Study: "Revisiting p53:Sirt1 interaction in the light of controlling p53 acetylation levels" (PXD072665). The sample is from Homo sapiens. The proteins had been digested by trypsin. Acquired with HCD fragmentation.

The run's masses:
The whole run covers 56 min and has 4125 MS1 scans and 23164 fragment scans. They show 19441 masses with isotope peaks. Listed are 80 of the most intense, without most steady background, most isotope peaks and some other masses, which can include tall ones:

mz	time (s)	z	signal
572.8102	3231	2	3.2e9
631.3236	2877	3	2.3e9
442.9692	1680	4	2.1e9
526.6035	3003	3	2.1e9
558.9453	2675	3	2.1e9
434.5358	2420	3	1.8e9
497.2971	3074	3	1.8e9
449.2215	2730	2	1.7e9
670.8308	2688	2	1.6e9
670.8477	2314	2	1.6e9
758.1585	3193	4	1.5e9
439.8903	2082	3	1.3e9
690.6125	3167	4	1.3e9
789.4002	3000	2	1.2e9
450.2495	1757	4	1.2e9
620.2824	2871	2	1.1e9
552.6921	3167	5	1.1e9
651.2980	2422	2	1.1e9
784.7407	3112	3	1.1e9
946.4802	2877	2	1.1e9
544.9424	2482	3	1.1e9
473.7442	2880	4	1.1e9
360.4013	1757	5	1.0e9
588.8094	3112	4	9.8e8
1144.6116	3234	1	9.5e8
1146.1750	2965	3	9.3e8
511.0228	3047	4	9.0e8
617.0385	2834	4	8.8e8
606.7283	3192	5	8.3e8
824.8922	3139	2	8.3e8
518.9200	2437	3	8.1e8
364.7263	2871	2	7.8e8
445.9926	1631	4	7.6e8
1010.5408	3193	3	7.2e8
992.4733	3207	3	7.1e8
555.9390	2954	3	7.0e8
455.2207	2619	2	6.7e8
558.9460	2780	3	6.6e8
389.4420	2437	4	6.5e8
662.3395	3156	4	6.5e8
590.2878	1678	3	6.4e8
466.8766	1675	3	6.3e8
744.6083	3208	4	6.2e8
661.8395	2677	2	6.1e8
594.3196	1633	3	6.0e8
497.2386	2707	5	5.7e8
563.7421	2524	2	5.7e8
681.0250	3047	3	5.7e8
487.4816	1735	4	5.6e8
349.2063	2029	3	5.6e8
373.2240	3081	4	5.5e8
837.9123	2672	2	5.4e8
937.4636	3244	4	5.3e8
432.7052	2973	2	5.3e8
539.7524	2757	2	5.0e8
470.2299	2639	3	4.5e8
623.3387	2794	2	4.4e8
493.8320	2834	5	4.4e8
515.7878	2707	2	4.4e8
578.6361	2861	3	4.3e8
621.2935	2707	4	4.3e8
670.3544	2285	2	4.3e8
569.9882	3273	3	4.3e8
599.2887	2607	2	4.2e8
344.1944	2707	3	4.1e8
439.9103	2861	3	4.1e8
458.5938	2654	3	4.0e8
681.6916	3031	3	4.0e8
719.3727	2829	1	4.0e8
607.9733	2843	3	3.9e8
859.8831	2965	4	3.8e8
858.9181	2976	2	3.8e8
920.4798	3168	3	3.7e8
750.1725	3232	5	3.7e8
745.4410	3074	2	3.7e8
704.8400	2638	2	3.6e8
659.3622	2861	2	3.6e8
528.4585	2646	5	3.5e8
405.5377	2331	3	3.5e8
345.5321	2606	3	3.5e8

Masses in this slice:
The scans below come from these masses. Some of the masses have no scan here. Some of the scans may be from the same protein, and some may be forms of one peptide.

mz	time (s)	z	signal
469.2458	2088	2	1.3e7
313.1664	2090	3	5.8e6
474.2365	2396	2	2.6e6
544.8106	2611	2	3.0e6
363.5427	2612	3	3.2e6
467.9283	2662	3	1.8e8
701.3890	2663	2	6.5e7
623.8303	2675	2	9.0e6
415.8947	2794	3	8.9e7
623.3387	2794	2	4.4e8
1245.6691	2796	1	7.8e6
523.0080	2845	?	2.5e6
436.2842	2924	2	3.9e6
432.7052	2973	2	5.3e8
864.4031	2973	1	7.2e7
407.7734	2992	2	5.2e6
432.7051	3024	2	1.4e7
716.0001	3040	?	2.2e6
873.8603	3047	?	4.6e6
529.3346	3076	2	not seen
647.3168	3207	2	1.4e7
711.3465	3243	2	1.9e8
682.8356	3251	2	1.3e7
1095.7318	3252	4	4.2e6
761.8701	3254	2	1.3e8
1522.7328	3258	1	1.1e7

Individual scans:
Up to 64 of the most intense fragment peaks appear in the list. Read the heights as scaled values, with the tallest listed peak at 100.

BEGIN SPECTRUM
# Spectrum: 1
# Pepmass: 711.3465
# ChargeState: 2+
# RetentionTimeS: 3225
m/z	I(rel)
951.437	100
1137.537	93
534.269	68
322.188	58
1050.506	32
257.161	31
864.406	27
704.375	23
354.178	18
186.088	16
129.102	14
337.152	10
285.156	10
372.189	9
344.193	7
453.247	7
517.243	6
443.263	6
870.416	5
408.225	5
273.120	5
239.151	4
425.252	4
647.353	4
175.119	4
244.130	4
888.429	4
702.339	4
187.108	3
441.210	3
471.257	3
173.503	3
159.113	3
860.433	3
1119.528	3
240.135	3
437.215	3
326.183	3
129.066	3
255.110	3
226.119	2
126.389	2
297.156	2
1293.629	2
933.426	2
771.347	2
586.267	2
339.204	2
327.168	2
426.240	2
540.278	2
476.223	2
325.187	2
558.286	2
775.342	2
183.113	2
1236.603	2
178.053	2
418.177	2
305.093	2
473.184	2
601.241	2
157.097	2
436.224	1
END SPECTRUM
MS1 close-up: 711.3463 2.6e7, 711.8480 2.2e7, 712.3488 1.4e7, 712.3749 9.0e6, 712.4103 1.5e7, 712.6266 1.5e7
Fragment matches:
y(1) +R: 175.119
y(2) +F: 322.188
y(3) +D: 437.215
y(4) +P: 534.269
y(5) +I: 647.353
y(6) +G: 704.375
y(7) +C(cam): 864.406
y(8) +S: 951.437
y(8)^2: 476.223
y(9) +V: 1050.506
y(10) +S: 1137.537
y(11) +V: 1236.603
y(12) +G: 1293.629
b(2) +GA: 129.066
b(3) +G: 186.088
b(4) +V: 285.156
b(5) +S: 372.189
b(6) +V: 471.257
b(7) +S: 558.286
b(9) +C(cam)G: 775.342
b(10) +I: 888.429
y(4)-NH3: 517.243
y(8)-H2O: 933.426
y(10)-H2O: 1119.528
b(5)-H2O: 354.178
b(6)-H2O: 453.247
b(7)-H2O: 540.278
b(10)-H2O: 870.416
a(4): 257.161
a(5): 344.193
a(6): 443.263
a(10): 860.433
precursor-H2O^2: 702.339
GV-CO internal: 129.102
GV internal: 157.097
VS-CO internal: 159.113
VS internal: 187.108
GVS-H2O internal: 226.119
GVS internal: 244.130
SC(cam)G internal: 305.093
SC(cam)GI internal: 418.177
Rank 1: GAGVSVSC(cam)GIPDFR
Probability correct: 99%

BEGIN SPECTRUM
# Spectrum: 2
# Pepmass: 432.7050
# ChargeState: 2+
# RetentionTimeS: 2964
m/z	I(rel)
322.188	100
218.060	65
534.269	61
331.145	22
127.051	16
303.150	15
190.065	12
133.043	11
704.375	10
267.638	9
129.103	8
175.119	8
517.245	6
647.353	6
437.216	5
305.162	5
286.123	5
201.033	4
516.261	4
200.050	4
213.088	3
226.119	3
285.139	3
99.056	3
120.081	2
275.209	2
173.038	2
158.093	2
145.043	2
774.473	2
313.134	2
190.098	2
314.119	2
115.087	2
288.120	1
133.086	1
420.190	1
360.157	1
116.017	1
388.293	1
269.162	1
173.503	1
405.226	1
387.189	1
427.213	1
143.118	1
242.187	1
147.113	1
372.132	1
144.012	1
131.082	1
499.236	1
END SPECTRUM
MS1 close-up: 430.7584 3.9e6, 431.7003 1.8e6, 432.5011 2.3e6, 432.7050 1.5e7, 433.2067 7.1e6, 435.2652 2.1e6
Compared with scan 1, this peptide measures about 557.28 Da lighter. Recurring here: scan 1's y(1), y(2), y(3), y(4), y(5) and y(6). Moved by the same mass: scan 1's b(9) to 218.060 (b(2) here), b(10) to 331.145 (b(3) here).
Fragment matches:
y(1) +R: 175.119
y(2) +F: 322.188
y(3) +D: 437.216
y(4) +P: 534.269
y(4)^2: 267.638
y(5) +I: 647.353
y(6) +G: 704.375
b(2) +C(cam)G: 218.060
b(3) +I: 331.145
y(1)-NH3: 158.093
y(2)-NH3: 305.162
y(3)-NH3: 420.190
y(4)-H2O: 516.261
y(4)-NH3: 517.245
b(2)-H2O: 200.050
b(3)-H2O: 313.134
a(1): 133.043
a(2): 190.065
a(3): 303.150
PD internal: 213.088
PDF internal: 360.157
imm F: 120.081
Rank 1: C(cam)GIPDFR
Probability correct: 99%

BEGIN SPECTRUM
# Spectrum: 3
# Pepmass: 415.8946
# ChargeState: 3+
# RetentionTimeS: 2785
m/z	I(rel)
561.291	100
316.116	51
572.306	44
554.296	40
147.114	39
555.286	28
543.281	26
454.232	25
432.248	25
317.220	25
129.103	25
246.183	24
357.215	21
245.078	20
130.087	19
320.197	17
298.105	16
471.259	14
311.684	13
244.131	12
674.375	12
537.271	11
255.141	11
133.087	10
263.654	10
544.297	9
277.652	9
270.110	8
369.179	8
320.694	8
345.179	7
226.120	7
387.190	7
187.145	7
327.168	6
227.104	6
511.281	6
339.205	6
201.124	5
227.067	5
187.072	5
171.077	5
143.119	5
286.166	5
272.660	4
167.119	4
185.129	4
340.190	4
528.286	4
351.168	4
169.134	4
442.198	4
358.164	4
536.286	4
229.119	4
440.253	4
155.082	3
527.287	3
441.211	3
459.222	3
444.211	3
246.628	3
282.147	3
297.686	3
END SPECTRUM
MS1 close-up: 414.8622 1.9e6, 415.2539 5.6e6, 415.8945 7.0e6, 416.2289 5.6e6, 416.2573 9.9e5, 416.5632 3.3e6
Fragment matches:
y(1) +K: 147.114
y(2) +V: 246.183
y(3) +A: 317.220
y(4) +D: 432.248
y(5) +E: 561.291
y(6) +I: 674.375
b(2) +KD: 244.131
b(3) +I: 357.215
b(4) +N: 471.259
b(5) +T: 572.306
y(1)-H2O: 129.103
y(1)-NH3: 130.087
y(5)-H2O: 543.281
b(2)-H2O: 226.120
b(2)-NH3: 227.104
b(3)-H2O: 339.205
b(3)-NH3: 340.190
b(4)-NH3: 454.232
b(5)-H2O: 554.296
b(5)-NH3: 555.286
b(5)-H2O^2: 277.652
DA internal: 187.072
DI-CO internal: 201.124
ED-H2O internal: 227.067
DI internal: 229.119
ED internal: 245.078
EDA-H2O internal: 298.105
EDA internal: 316.116
IED internal: 358.164
DINT internal: 444.211
Rank 1: KDINTIEDAVK
Probability correct: 99%

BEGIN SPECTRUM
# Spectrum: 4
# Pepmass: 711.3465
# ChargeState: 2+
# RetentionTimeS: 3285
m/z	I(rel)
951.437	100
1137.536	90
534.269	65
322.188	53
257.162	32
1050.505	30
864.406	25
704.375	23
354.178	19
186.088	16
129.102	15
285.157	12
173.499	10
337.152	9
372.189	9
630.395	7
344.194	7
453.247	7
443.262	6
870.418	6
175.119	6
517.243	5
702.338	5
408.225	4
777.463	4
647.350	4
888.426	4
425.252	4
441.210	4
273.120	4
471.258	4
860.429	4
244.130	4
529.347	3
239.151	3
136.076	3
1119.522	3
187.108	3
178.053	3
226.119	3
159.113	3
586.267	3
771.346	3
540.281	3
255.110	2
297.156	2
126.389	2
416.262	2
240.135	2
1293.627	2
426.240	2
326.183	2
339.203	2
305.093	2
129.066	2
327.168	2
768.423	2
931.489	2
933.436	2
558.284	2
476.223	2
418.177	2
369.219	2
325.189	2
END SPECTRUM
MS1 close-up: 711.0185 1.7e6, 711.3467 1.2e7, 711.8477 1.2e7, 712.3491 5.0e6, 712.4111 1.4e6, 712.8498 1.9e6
The same precursor as scan 1. The peaks in common include that scan's y(5), y(6), y(7), y(8), y(8)^2, y(9), y(10) and y(12).
Fragment matches:
y(1) +R: 175.119
y(2) +F: 322.188
y(4) +PD: 534.269
y(5) +I: 647.350
y(6) +G: 704.375
y(7) +C(cam): 864.406
y(8) +S: 951.437
y(8)^2: 476.223
y(9) +V: 1050.505
y(10) +S: 1137.536
y(12) +GV: 1293.627
b(2) +GA: 129.066
b(3) +G: 186.088
b(4) +V: 285.157
b(5) +S: 372.189
b(6) +V: 471.258
b(7) +S: 558.284
b(10) +C(cam)GI: 888.426
y(4)-NH3: 517.243
y(8)-H2O: 933.436
y(10)-H2O: 1119.522
b(5)-H2O: 354.178
b(6)-H2O: 453.247
b(7)-H2O: 540.281
b(10)-H2O: 870.418
a(4): 257.162
a(5): 344.194
a(6): 443.262
a(10): 860.429
precursor-H2O^2: 702.338
VS-CO internal: 159.113
VS internal: 187.108
GVS-H2O internal: 226.119
GVS internal: 244.130
SC(cam)G internal: 305.093
SC(cam)GI internal: 418.177
Rank 1: GAGVSVSC(cam)GIPDFR
Probability correct: 99%

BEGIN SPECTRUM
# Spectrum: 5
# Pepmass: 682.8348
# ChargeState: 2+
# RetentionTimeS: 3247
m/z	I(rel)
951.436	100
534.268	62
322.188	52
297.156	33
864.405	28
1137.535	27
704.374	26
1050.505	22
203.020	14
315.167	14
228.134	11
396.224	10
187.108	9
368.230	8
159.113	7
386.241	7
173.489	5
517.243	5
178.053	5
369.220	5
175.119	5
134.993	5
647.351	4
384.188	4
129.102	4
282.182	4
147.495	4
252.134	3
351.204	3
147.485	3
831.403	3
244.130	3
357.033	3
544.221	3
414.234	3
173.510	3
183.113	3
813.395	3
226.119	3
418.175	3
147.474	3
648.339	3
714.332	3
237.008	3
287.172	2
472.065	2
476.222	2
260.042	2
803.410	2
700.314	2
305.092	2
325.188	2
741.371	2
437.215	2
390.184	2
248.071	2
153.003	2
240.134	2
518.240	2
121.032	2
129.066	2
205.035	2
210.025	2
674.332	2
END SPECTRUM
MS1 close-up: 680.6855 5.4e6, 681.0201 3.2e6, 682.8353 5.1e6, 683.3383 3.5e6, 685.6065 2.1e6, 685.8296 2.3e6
Compared with scan 1, the neutral mass is about 57.02 Da lighter. Shared peaks include that scan's y(4), y(5), y(6), y(7), y(8), y(8)^2, y(9) and y(10). Shifted by that mass: scan 1's b(3) to 129.066 (b(2) here), b(4) to 228.134 (b(3) here), b(5) to 315.167 (b(4) here), b(6) to 414.234 (b(5) here), b(10) to 831.403 (b(9) here).
Fragment matches:
y(1) +R: 175.119
y(2) +F: 322.188
y(3) +D: 437.215
y(4) +P: 534.268
y(5) +I: 647.351
y(6) +G: 704.374
y(7) +C(cam): 864.405
y(8) +S: 951.436
y(8)^2: 476.222
y(9) +V: 1050.505
y(10) +S: 1137.535
b(2) +AG: 129.066
b(3) +V: 228.134
b(4) +S: 315.167
b(5) +V: 414.234
b(9): 831.403
y(4)-NH3: 517.243
b(4)-H2O: 297.156
b(5)-H2O: 396.224
b(8)-H2O: 700.314
b(9)-H2O: 813.395
a(4): 287.172
a(5): 386.241
a(9): 803.410
VS-CO internal: 159.113
VS internal: 187.108
GVS-H2O internal: 226.119
GVS internal: 244.130
SC(cam) internal: 248.071
SC(cam)G internal: 305.092
SC(cam)GI internal: 418.175
Rank 1: AGVSVSC(cam)GIPDFR
Probability correct: 99%

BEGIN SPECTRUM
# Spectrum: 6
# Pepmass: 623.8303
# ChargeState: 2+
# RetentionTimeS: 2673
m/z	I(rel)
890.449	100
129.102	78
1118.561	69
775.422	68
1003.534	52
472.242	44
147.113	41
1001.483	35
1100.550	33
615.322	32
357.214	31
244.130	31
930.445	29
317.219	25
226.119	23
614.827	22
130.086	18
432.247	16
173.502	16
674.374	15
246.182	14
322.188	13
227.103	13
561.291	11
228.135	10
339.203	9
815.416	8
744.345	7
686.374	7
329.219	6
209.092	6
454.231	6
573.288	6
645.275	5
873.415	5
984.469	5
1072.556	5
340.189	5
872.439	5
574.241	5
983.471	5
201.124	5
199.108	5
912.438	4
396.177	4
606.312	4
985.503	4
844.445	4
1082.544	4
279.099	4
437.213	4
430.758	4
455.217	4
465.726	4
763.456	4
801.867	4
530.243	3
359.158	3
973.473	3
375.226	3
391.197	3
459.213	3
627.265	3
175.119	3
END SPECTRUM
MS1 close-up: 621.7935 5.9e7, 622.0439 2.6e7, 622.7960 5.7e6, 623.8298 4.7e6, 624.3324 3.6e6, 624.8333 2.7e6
Compared with scan 3, this peptide measures about 0.98 Da heavier. Shared peaks include scan 3's b(2), b(3), y(1), y(2), y(3), y(4), y(5) and y(6). Moved by the same mass: that scan's b(4) to 472.242, b(5) to 573.288.
Fragment matches:
y(1) +K: 147.113
y(2) +V: 246.182
y(3) +A: 317.219
y(4) +D: 432.247
y(5) +E: 561.291
y(6) +I: 674.374
y(7) +T: 775.422
y(8) +N(deam): 890.449
y(9) +I: 1003.534
y(10) +D: 1118.561
b(2) +KD: 244.130
b(3) +I: 357.214
b(4) +N(deam): 472.242
b(5) +T: 573.288
b(6) +I: 686.374
b(7) +E: 815.416
b(8) +D: 930.445
b(8)^2: 465.726
b(9) +A: 1001.483
b(10) +V: 1100.550
y(1)-H2O: 129.102
y(1)-NH3: 130.086
y(8)-H2O: 872.439
y(8)-NH3: 873.415
y(8)-NH3^2: 437.213
b(2)-H2O: 226.119
b(2)-NH3: 227.103
b(3)-H2O: 339.203
b(3)-NH3: 340.189
b(4)-H2O: 454.231
b(4)-NH3: 455.217
b(8)-H2O: 912.438
b(9)-H2O: 983.471
b(10)-H2O: 1082.544
a(3): 329.219
a(10): 1072.556
precursor-H2O^2: 614.827
precursor-NH3^2: 615.322
N(deam)TIE internal: 459.213
b(9)-H2O+i: 984.469
Rank 1: KDIN(deam)TIEDAVK
Probability correct: 99%

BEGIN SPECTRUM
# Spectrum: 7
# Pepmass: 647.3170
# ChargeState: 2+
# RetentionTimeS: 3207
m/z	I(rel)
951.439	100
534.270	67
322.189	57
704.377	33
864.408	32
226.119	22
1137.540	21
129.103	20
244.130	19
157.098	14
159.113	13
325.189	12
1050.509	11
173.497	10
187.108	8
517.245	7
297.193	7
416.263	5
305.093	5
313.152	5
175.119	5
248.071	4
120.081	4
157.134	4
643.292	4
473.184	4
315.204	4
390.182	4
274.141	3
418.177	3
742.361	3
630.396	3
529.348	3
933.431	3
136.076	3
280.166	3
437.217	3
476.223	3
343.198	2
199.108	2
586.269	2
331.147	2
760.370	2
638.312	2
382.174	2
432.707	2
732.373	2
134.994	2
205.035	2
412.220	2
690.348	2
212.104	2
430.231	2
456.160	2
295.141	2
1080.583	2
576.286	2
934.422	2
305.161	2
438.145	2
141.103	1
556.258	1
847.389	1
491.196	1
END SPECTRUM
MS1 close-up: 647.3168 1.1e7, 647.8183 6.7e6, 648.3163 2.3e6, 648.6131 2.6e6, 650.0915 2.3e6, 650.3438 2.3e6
Against scan 5, this peptide measures about 71.04 Da lighter. Shared peaks include scan 5's y(3), y(4), y(6), y(7), y(8), y(8)^2, y(9) and y(10). Moved by the same mass: scan 5's b(3) to 157.098 (b(2) here), b(4) to 244.130 (b(3) here), b(5) to 343.198 (b(4) here), b(9) to 760.370 (b(8) here).
Fragment matches:
y(1) +R: 175.119
y(2) +F: 322.189
y(3) +D: 437.217
y(4) +P: 534.270
y(6) +GI: 704.377
y(7) +C(cam): 864.408
y(7)^2: 432.707
y(8) +S: 951.439
y(8)^2: 476.223
y(9) +V: 1050.509
y(10) +S: 1137.540
b(2) +GV: 157.098
b(3) +S: 244.130
b(4) +V: 343.198
b(5) +S: 430.231
b(8) +C(cam)GI: 760.370
y(2)-NH3: 305.161
y(4)-NH3: 517.245
y(8)-H2O: 933.431
b(3)-H2O: 226.119
b(4)-H2O: 325.189
b(5)-H2O: 412.220
b(8)-H2O: 742.361
a(2): 129.103
a(4): 315.204
a(8): 732.373
precursor-H2O^2: 638.312
VS-CO internal: 159.113
VS internal: 187.108
SC(cam) internal: 248.071
SVS internal: 274.141
SC(cam)G internal: 305.093
C(cam)GI internal: 331.147
SC(cam)GI internal: 418.177
imm F: 120.081
Rank 1: GVSVSC(cam)GIPDFR
Probability correct: 99%

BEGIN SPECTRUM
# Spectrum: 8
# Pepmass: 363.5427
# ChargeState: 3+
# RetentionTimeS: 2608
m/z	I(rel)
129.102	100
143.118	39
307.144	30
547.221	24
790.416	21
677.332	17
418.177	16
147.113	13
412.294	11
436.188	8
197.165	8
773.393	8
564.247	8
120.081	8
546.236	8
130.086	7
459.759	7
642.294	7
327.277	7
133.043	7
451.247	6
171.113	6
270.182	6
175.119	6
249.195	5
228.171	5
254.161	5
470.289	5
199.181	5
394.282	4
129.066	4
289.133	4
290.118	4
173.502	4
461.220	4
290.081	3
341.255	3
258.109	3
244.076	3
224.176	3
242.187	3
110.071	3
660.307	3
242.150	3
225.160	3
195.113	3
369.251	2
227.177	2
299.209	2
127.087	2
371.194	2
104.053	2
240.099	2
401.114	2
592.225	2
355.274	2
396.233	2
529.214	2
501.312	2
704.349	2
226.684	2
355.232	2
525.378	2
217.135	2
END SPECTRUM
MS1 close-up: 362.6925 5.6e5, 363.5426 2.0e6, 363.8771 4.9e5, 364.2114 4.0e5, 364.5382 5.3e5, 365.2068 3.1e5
Fragment matches:
y(1) +K: 147.113
y(2) +C(cam): 307.144
y(3) +E: 436.188
y(4) +Q: 564.247
y(5) +L: 677.332
y(6) +L: 790.416
y(7)^2 +K: 459.759
b(2) +AV: 171.113
b(3) +K: 299.209
b(4) +L: 412.294
b(5) +L: 525.378
y(1)-H2O: 129.102
y(1)-NH3: 130.086
y(2)-H2O: 289.133
y(2)-NH3: 290.118
y(3)-H2O: 418.177
y(4)-H2O: 546.236
y(4)-NH3: 547.221
y(5)-NH3: 660.307
y(6)-NH3: 773.393
y(7)-NH3^2: 451.247
b(4)-H2O: 394.282
a(2): 143.118
LL-CO internal: 199.181
LL internal: 227.177
VK internal: 228.171
QE-H2O internal: 240.099
LQ internal: 242.150
KL internal: 242.187
QE internal: 258.109
EC(cam) internal: 290.081
VKL internal: 341.255
KLL internal: 355.274
LQE internal: 371.194
imm C(cam): 133.043
Rank 1: AVKLLQEC(cam)K
Probability correct: 99%

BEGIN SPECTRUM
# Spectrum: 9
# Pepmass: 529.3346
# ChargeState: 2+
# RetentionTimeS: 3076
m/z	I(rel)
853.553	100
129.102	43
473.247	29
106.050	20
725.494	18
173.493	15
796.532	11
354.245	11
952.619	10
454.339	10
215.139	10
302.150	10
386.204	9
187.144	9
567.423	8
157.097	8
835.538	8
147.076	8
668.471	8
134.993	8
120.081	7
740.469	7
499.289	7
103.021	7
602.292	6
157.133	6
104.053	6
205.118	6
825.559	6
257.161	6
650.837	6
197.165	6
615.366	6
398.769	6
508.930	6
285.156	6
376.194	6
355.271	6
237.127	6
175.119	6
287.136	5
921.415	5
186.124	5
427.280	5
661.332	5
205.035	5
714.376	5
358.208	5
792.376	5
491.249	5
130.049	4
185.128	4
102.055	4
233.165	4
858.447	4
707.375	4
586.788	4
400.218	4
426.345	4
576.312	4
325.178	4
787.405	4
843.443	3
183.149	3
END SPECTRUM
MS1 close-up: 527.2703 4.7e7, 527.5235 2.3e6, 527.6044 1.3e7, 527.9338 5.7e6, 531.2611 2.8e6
Fragment matches:
y(1) +S: 106.050
y(2) +V: 205.118
y(6): 491.249
b(3) +KII: 355.271
b(4) +V: 454.339
b(5) +L: 567.423
b(6) +T: 668.471
b(7) +G: 725.494
b(8) +A: 796.532
b(8)^2: 398.769
b(9) +G: 853.553
b(9)^2: 427.280
b(10) +V: 952.619
b(7)-H2O^2: 354.245
b(9)-H2O: 835.538
a(4): 426.345
a(9): 825.559
GAGV internal: 285.156
TGAG internal: 287.136
Rank 1: KIIVLTGAGVS
Probability correct: 99%

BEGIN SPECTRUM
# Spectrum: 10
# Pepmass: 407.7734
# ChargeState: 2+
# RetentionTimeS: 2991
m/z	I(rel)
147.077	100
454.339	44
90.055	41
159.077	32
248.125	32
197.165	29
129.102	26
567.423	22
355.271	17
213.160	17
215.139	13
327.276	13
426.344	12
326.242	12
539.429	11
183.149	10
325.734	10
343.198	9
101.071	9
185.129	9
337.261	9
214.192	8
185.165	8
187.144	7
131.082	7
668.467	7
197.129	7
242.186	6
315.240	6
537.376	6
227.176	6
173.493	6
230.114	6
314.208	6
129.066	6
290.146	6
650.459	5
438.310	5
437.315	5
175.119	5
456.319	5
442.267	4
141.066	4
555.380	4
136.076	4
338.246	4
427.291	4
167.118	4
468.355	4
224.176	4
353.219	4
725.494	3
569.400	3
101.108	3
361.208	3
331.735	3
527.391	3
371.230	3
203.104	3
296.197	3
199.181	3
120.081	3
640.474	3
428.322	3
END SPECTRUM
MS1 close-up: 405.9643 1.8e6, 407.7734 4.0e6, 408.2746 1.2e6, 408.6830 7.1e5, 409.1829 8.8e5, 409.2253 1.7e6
Against scan 9, the neutral mass is about 243.12 Da lighter. The peaks in common include scan 9's b(3), b(4), b(5), b(6) and b(7). Moved by the same mass: that scan's y(6) to 248.125 (y(3) here).
Fragment matches:
y(1) +A: 90.055
y(2) +G: 147.077
y(3) +T: 248.125
y(4) +L: 361.208
b(2) +KI: 242.186
b(3) +I: 355.271
b(4) +V: 454.339
b(5) +L: 567.423
b(6) +T: 668.467
b(7) +G: 725.494
y(2)-H2O: 129.066
y(3)-H2O: 230.114
y(4)-H2O: 343.198
y(5)-H2O: 442.267
b(2)-H2O: 224.176
b(3)-H2O: 337.261
b(3)-NH3: 338.246
b(4)-NH3: 437.315
b(6)-H2O: 650.459
b(6)-H2O^2: 325.734
a(1): 101.108
a(2): 214.192
a(3): 327.276
a(4): 426.344
a(5): 539.429
a(6): 640.474
TG-CO internal: 131.082
TG-H2O internal: 141.066
TG internal: 159.077
IV-CO internal: 185.165
LT-CO internal: 187.144
LT-H2O internal: 197.129
II-CO internal: 199.181
IV internal: 213.160
LT internal: 215.139
II internal: 227.176
VLT-H2O internal: 296.197
VLT internal: 314.208
IIV internal: 326.242
VLTG internal: 371.230
IVLT internal: 427.291
Rank 1: KIIVLTGA
Probability correct: 99%

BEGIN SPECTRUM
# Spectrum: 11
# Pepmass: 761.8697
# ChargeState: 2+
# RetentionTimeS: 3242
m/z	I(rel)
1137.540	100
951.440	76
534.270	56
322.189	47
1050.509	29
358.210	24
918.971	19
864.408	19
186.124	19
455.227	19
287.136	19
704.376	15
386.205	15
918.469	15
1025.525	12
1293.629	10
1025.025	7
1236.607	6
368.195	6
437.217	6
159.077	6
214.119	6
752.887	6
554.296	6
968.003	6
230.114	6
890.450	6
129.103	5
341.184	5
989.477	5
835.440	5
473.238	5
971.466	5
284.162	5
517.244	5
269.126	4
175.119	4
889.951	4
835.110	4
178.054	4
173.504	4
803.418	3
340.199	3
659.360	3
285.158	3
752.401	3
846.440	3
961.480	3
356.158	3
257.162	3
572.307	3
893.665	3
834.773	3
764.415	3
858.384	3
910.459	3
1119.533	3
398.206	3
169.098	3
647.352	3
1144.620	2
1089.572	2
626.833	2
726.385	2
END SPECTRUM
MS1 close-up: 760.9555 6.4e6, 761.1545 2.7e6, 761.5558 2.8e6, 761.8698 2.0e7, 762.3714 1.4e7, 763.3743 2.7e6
Compared with scan 1, this peptide measures about 101.05 Da heavier. The peaks in common include scan 1's y(5), y(6), y(7), y(8), y(9), y(10), y(11) and y(12). Moved by the same mass: that scan's b(2) to 230.114 (b(3) here), b(3) to 287.136 (b(4) here), b(4) to 386.205 (b(5) here), b(5) to 473.238 (b(6) here), b(6) to 572.307 (b(7) here).
Fragment matches:
y(1) +R: 175.119
y(2) +F: 322.189
y(3) +D: 437.217
y(4) +P: 534.270
y(5) +I: 647.352
y(6) +G: 704.376
y(7) +C(cam): 864.408
y(8) +S: 951.440
y(9) +V: 1050.509
y(10) +S: 1137.540
y(11) +V: 1236.607
y(12) +G: 1293.629
b(2) +TG: 159.077
b(3) +A: 230.114
b(4) +G: 287.136
b(5) +V: 386.205
b(6) +S: 473.238
b(7) +V: 572.307
b(11): 989.477
y(4)-NH3: 517.244
y(10)-H2O: 1119.533
b(4)-H2O: 269.126
b(5)-H2O: 368.195
b(6)-H2O: 455.227
b(7)-H2O: 554.296
b(10)-H2O: 858.384
b(11)-H2O: 971.466
a(5): 358.210
a(11): 961.480
GAGV internal: 285.158
Rank 1: TGAGVSVSC(cam)GIPDFR
Probability correct: 99%

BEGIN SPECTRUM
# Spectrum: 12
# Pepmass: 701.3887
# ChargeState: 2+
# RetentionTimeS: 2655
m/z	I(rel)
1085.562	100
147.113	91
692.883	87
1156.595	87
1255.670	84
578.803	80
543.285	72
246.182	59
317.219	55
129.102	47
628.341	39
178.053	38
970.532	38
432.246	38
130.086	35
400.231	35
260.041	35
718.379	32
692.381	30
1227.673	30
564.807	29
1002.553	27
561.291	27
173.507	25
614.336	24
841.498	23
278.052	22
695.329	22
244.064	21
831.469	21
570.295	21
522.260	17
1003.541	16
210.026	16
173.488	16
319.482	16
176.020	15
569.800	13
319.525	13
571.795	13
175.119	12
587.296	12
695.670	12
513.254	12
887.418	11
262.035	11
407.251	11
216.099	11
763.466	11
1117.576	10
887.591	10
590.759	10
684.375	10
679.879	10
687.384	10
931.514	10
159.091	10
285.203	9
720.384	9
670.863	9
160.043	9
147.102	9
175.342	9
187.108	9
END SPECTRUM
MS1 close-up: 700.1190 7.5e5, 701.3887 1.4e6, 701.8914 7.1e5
Compared with scan 3, this peptide measures about 156.10 Da heavier. Recurring here: that scan's y(1), y(2), y(3), y(4) and y(5). Shifted by that mass: that scan's b(2) to 400.231 (b(3) here).
Fragment matches:
y(1) +K: 147.113
y(2) +V: 246.182
y(3) +A: 317.219
y(4) +D: 432.246
y(5) +E: 561.291
y(9): 1002.553
y(10) +D: 1117.576
b(2) +RK: 285.203
b(3) +D: 400.231
b(7): 841.498
b(8) +E: 970.532
b(9) +D: 1085.562
b(9)^2: 543.285
b(10) +A: 1156.595
b(10)^2: 578.803
b(11) +V: 1255.670
b(11)^2: 628.341
y(1)-H2O: 129.102
y(1)-NH3: 130.086
y(11)-H2O: 1227.673
y(11)-H2O^2: 614.336
b(10)-H2O^2: 569.800
b(10)-NH3^2: 570.295
precursor-H2O^2: 692.381
precursor-NH3^2: 692.883
NT internal: 216.099
Rank 1: RKDINTIEDAVK
Probability correct: 99%

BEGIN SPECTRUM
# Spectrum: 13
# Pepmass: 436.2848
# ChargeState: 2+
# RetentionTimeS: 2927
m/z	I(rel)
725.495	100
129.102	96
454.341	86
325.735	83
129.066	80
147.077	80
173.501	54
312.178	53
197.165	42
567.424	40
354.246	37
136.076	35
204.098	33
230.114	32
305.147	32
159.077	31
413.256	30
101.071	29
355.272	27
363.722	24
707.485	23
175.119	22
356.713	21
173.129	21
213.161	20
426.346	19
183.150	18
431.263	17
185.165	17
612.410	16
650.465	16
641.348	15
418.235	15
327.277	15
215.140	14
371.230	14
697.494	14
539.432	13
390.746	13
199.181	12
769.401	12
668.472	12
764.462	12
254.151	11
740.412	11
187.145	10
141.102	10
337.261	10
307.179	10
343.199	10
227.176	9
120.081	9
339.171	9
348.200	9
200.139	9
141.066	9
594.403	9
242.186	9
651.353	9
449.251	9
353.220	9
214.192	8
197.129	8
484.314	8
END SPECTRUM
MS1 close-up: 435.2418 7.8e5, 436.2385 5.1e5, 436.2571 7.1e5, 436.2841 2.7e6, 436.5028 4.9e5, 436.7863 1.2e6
Against scan 10, the neutral mass is about 57.02 Da heavier. The peaks in common include that scan's b(2), b(3), b(4), b(5), b(6) and b(7). Moved by the same mass: that scan's y(1) to 147.077 (y(2) here), y(2) to 204.098 (y(3) here), y(3) to 305.147 (y(4) here), y(4) to 418.235 (y(5) here).
Fragment matches:
y(2) +AG: 147.077
y(3) +G: 204.098
y(4) +T: 305.147
y(5) +L: 418.235
b(2) +KI: 242.186
b(3) +I: 355.272
b(4) +V: 454.341
b(5) +L: 567.424
b(6) +T: 668.472
b(7) +G: 725.495
y(2)-H2O: 129.066
b(3)-H2O: 337.261
b(6)-H2O: 650.465
b(6)-H2O^2: 325.735
b(7)-H2O: 707.485
b(7)-H2O^2: 354.246
a(2): 214.192
a(3): 327.277
a(4): 426.346
a(5): 539.432
TGA internal: 230.114
LTGA internal: 343.199
VLTG internal: 371.230
Rank 1: KIIVLTGAG
Probability correct: 99%

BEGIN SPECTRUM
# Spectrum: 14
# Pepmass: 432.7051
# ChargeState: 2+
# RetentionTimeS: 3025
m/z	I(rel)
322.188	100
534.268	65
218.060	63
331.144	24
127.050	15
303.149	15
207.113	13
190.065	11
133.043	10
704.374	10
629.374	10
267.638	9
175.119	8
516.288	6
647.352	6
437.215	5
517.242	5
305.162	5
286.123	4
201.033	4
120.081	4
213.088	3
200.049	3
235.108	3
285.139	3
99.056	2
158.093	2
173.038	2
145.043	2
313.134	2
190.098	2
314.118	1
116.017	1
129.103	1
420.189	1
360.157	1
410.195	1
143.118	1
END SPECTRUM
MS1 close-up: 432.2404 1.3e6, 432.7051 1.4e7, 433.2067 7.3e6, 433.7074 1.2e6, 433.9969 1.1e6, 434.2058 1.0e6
Same precursor as scan 2. Shared peaks include that scan's b(3), y(1), y(2), y(3), y(4), y(4)^2, y(5) and y(6).
Fragment matches:
y(1) +R: 175.119
y(2) +F: 322.188
y(3) +D: 437.215
y(4) +P: 534.268
y(4)^2: 267.638
y(5) +I: 647.352
y(6) +G: 704.374
b(2) +C(cam)G: 218.060
b(3) +I: 331.144
y(1)-NH3: 158.093
y(2)-NH3: 305.162
y(3)-NH3: 420.189
y(4)-NH3: 517.242
b(2)-H2O: 200.049
b(3)-H2O: 313.134
a(1): 133.043
a(2): 190.065
a(3): 303.149
PD internal: 213.088
PDF internal: 360.157
imm F: 120.081
Rank 1: C(cam)GIPDFR
Probability correct: 99%

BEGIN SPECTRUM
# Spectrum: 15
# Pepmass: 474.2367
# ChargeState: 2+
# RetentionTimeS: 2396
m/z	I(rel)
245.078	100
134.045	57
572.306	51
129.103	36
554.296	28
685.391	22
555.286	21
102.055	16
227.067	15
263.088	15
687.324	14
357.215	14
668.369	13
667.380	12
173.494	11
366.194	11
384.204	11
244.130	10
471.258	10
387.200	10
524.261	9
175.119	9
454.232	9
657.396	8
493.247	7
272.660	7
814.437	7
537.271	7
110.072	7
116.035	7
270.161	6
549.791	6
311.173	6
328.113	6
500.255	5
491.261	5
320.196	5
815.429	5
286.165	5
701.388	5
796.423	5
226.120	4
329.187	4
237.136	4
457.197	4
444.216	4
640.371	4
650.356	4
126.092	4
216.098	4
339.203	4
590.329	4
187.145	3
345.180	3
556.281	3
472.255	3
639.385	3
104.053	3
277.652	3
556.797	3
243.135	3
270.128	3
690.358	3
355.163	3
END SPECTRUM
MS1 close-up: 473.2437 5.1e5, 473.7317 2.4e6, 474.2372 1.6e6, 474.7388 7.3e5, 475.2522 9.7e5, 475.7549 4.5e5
Relative to scan 3, this peptide measures about 298.20 Da lighter. The peaks in common include that scan's b(2), b(3), b(4) and b(5). Moved by the same mass: scan 3's y(4) to 134.045 (y(1) here), y(5) to 263.088 (y(2) here).
Fragment matches:
y(1) +D: 134.045
y(2) +E: 263.088
b(2) +KD: 244.130
b(3) +I: 357.215
b(4) +N: 471.258
b(5) +T: 572.306
b(6) +I: 685.391
b(7) +E: 814.437
y(1)-H2O: 116.035
y(2)-H2O: 245.078
y(6)-NH3: 687.324
b(2)-H2O: 226.120
b(3)-H2O: 339.203
b(4)-NH3: 454.232
b(5)-H2O: 554.296
b(5)-H2O^2: 277.652
b(6)-H2O: 667.380
b(6)-NH3: 668.369
b(7)-H2O: 796.423
a(6): 657.396
NT internal: 216.098
IE internal: 243.135
imm E: 102.055
Rank 1: KDINTIED
Probability correct: 99%

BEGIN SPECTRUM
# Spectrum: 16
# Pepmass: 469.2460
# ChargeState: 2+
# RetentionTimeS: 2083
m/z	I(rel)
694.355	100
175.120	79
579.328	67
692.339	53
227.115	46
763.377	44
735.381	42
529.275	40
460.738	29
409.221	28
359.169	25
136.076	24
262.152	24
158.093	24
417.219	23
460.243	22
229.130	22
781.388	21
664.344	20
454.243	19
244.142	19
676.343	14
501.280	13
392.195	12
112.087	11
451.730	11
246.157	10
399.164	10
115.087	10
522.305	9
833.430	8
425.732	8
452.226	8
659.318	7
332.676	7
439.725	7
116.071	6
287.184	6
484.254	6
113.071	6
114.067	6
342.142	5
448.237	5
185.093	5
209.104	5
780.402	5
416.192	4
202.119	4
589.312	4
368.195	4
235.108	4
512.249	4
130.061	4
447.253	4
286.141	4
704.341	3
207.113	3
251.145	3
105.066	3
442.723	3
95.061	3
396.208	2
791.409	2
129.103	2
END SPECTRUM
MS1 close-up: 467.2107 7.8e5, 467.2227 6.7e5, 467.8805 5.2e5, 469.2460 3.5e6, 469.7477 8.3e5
Fragment matches:
y(1) +R: 175.120
y(2) +A: 246.157
y(3) +Y: 409.221
y(4) +I: 522.305
y(5) +G: 579.328
y(6) +D: 694.355
y(7)^2 +R: 425.732
b(2) +SR: 244.142
b(3) +D: 359.169
b(4) +G: 416.192
b(5) +I: 529.275
b(6) +Y: 692.339
b(7) +A: 763.377
y(1)-NH3: 158.093
y(2)-NH3: 229.130
y(3)-NH3: 392.195
y(6)-H2O: 676.343
y(7)-NH3: 833.430
y(7)-NH3^2: 417.219
b(2)-NH3: 227.115
b(3)-NH3: 342.142
b(4)-NH3: 399.164
b(5)-NH3: 512.249
a(5): 501.280
a(6): 664.344
a(7): 735.381
precursor-H2O^2: 460.243
precursor-NH3^2: 460.738
YA-CO internal: 207.113
YA internal: 235.108
DGI internal: 286.141
imm R-NH3: 112.087
imm Y: 136.076
Rank 1: SRDGIYAR
Probability correct: 99%

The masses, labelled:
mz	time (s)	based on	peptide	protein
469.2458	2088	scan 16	SRDGIYAR	SIRT1
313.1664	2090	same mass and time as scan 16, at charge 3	SRDGIYAR	SIRT1
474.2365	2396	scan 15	KDINTIED	SIRT1
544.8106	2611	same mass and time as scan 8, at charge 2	AVKLLQEC(cam)K	SIRT1
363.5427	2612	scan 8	AVKLLQEC(cam)K	SIRT1
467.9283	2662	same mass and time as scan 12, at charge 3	RKDINTIEDAVK	SIRT1
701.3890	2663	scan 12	RKDINTIEDAVK	SIRT1
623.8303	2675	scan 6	KDIN(deam)TIEDAVK	SIRT1
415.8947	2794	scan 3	KDINTIEDAVK	SIRT1
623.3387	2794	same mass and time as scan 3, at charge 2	KDINTIEDAVK	SIRT1
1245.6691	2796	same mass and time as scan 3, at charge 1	KDINTIEDAVK	SIRT1
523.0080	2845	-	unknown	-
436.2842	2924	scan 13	KIIVLTGAG	SIRT1
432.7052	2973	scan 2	C(cam)GIPDFR	SIRT1
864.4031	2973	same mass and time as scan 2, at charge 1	C(cam)GIPDFR	SIRT1
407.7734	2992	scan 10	KIIVLTGA	SIRT1
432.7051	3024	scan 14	C(cam)GIPDFR	SIRT1
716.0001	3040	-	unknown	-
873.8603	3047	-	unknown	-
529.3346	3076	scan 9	KIIVLTGAGVS	SIRT1
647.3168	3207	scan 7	GVSVSC(cam)GIPDFR	SIRT1
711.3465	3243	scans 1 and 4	GAGVSVSC(cam)GIPDFR	SIRT1
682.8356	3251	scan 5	AGVSVSC(cam)GIPDFR	SIRT1
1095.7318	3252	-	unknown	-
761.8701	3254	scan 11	TGAGVSVSC(cam)GIPDFR	SIRT1
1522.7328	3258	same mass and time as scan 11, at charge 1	TGAGVSVSC(cam)GIPDFR	SIRT1

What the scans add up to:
- Scans 1, 2, 3, 4, 5, 6, 7, 8, 9, 10, 11, 12, 13, 14, 15 and 16: 13 peptides of NAD-dependent protein deacetylase sirtuin-1 (SIRT1, Q96EB6). These scans cover residues 237-282 of its 747 residues.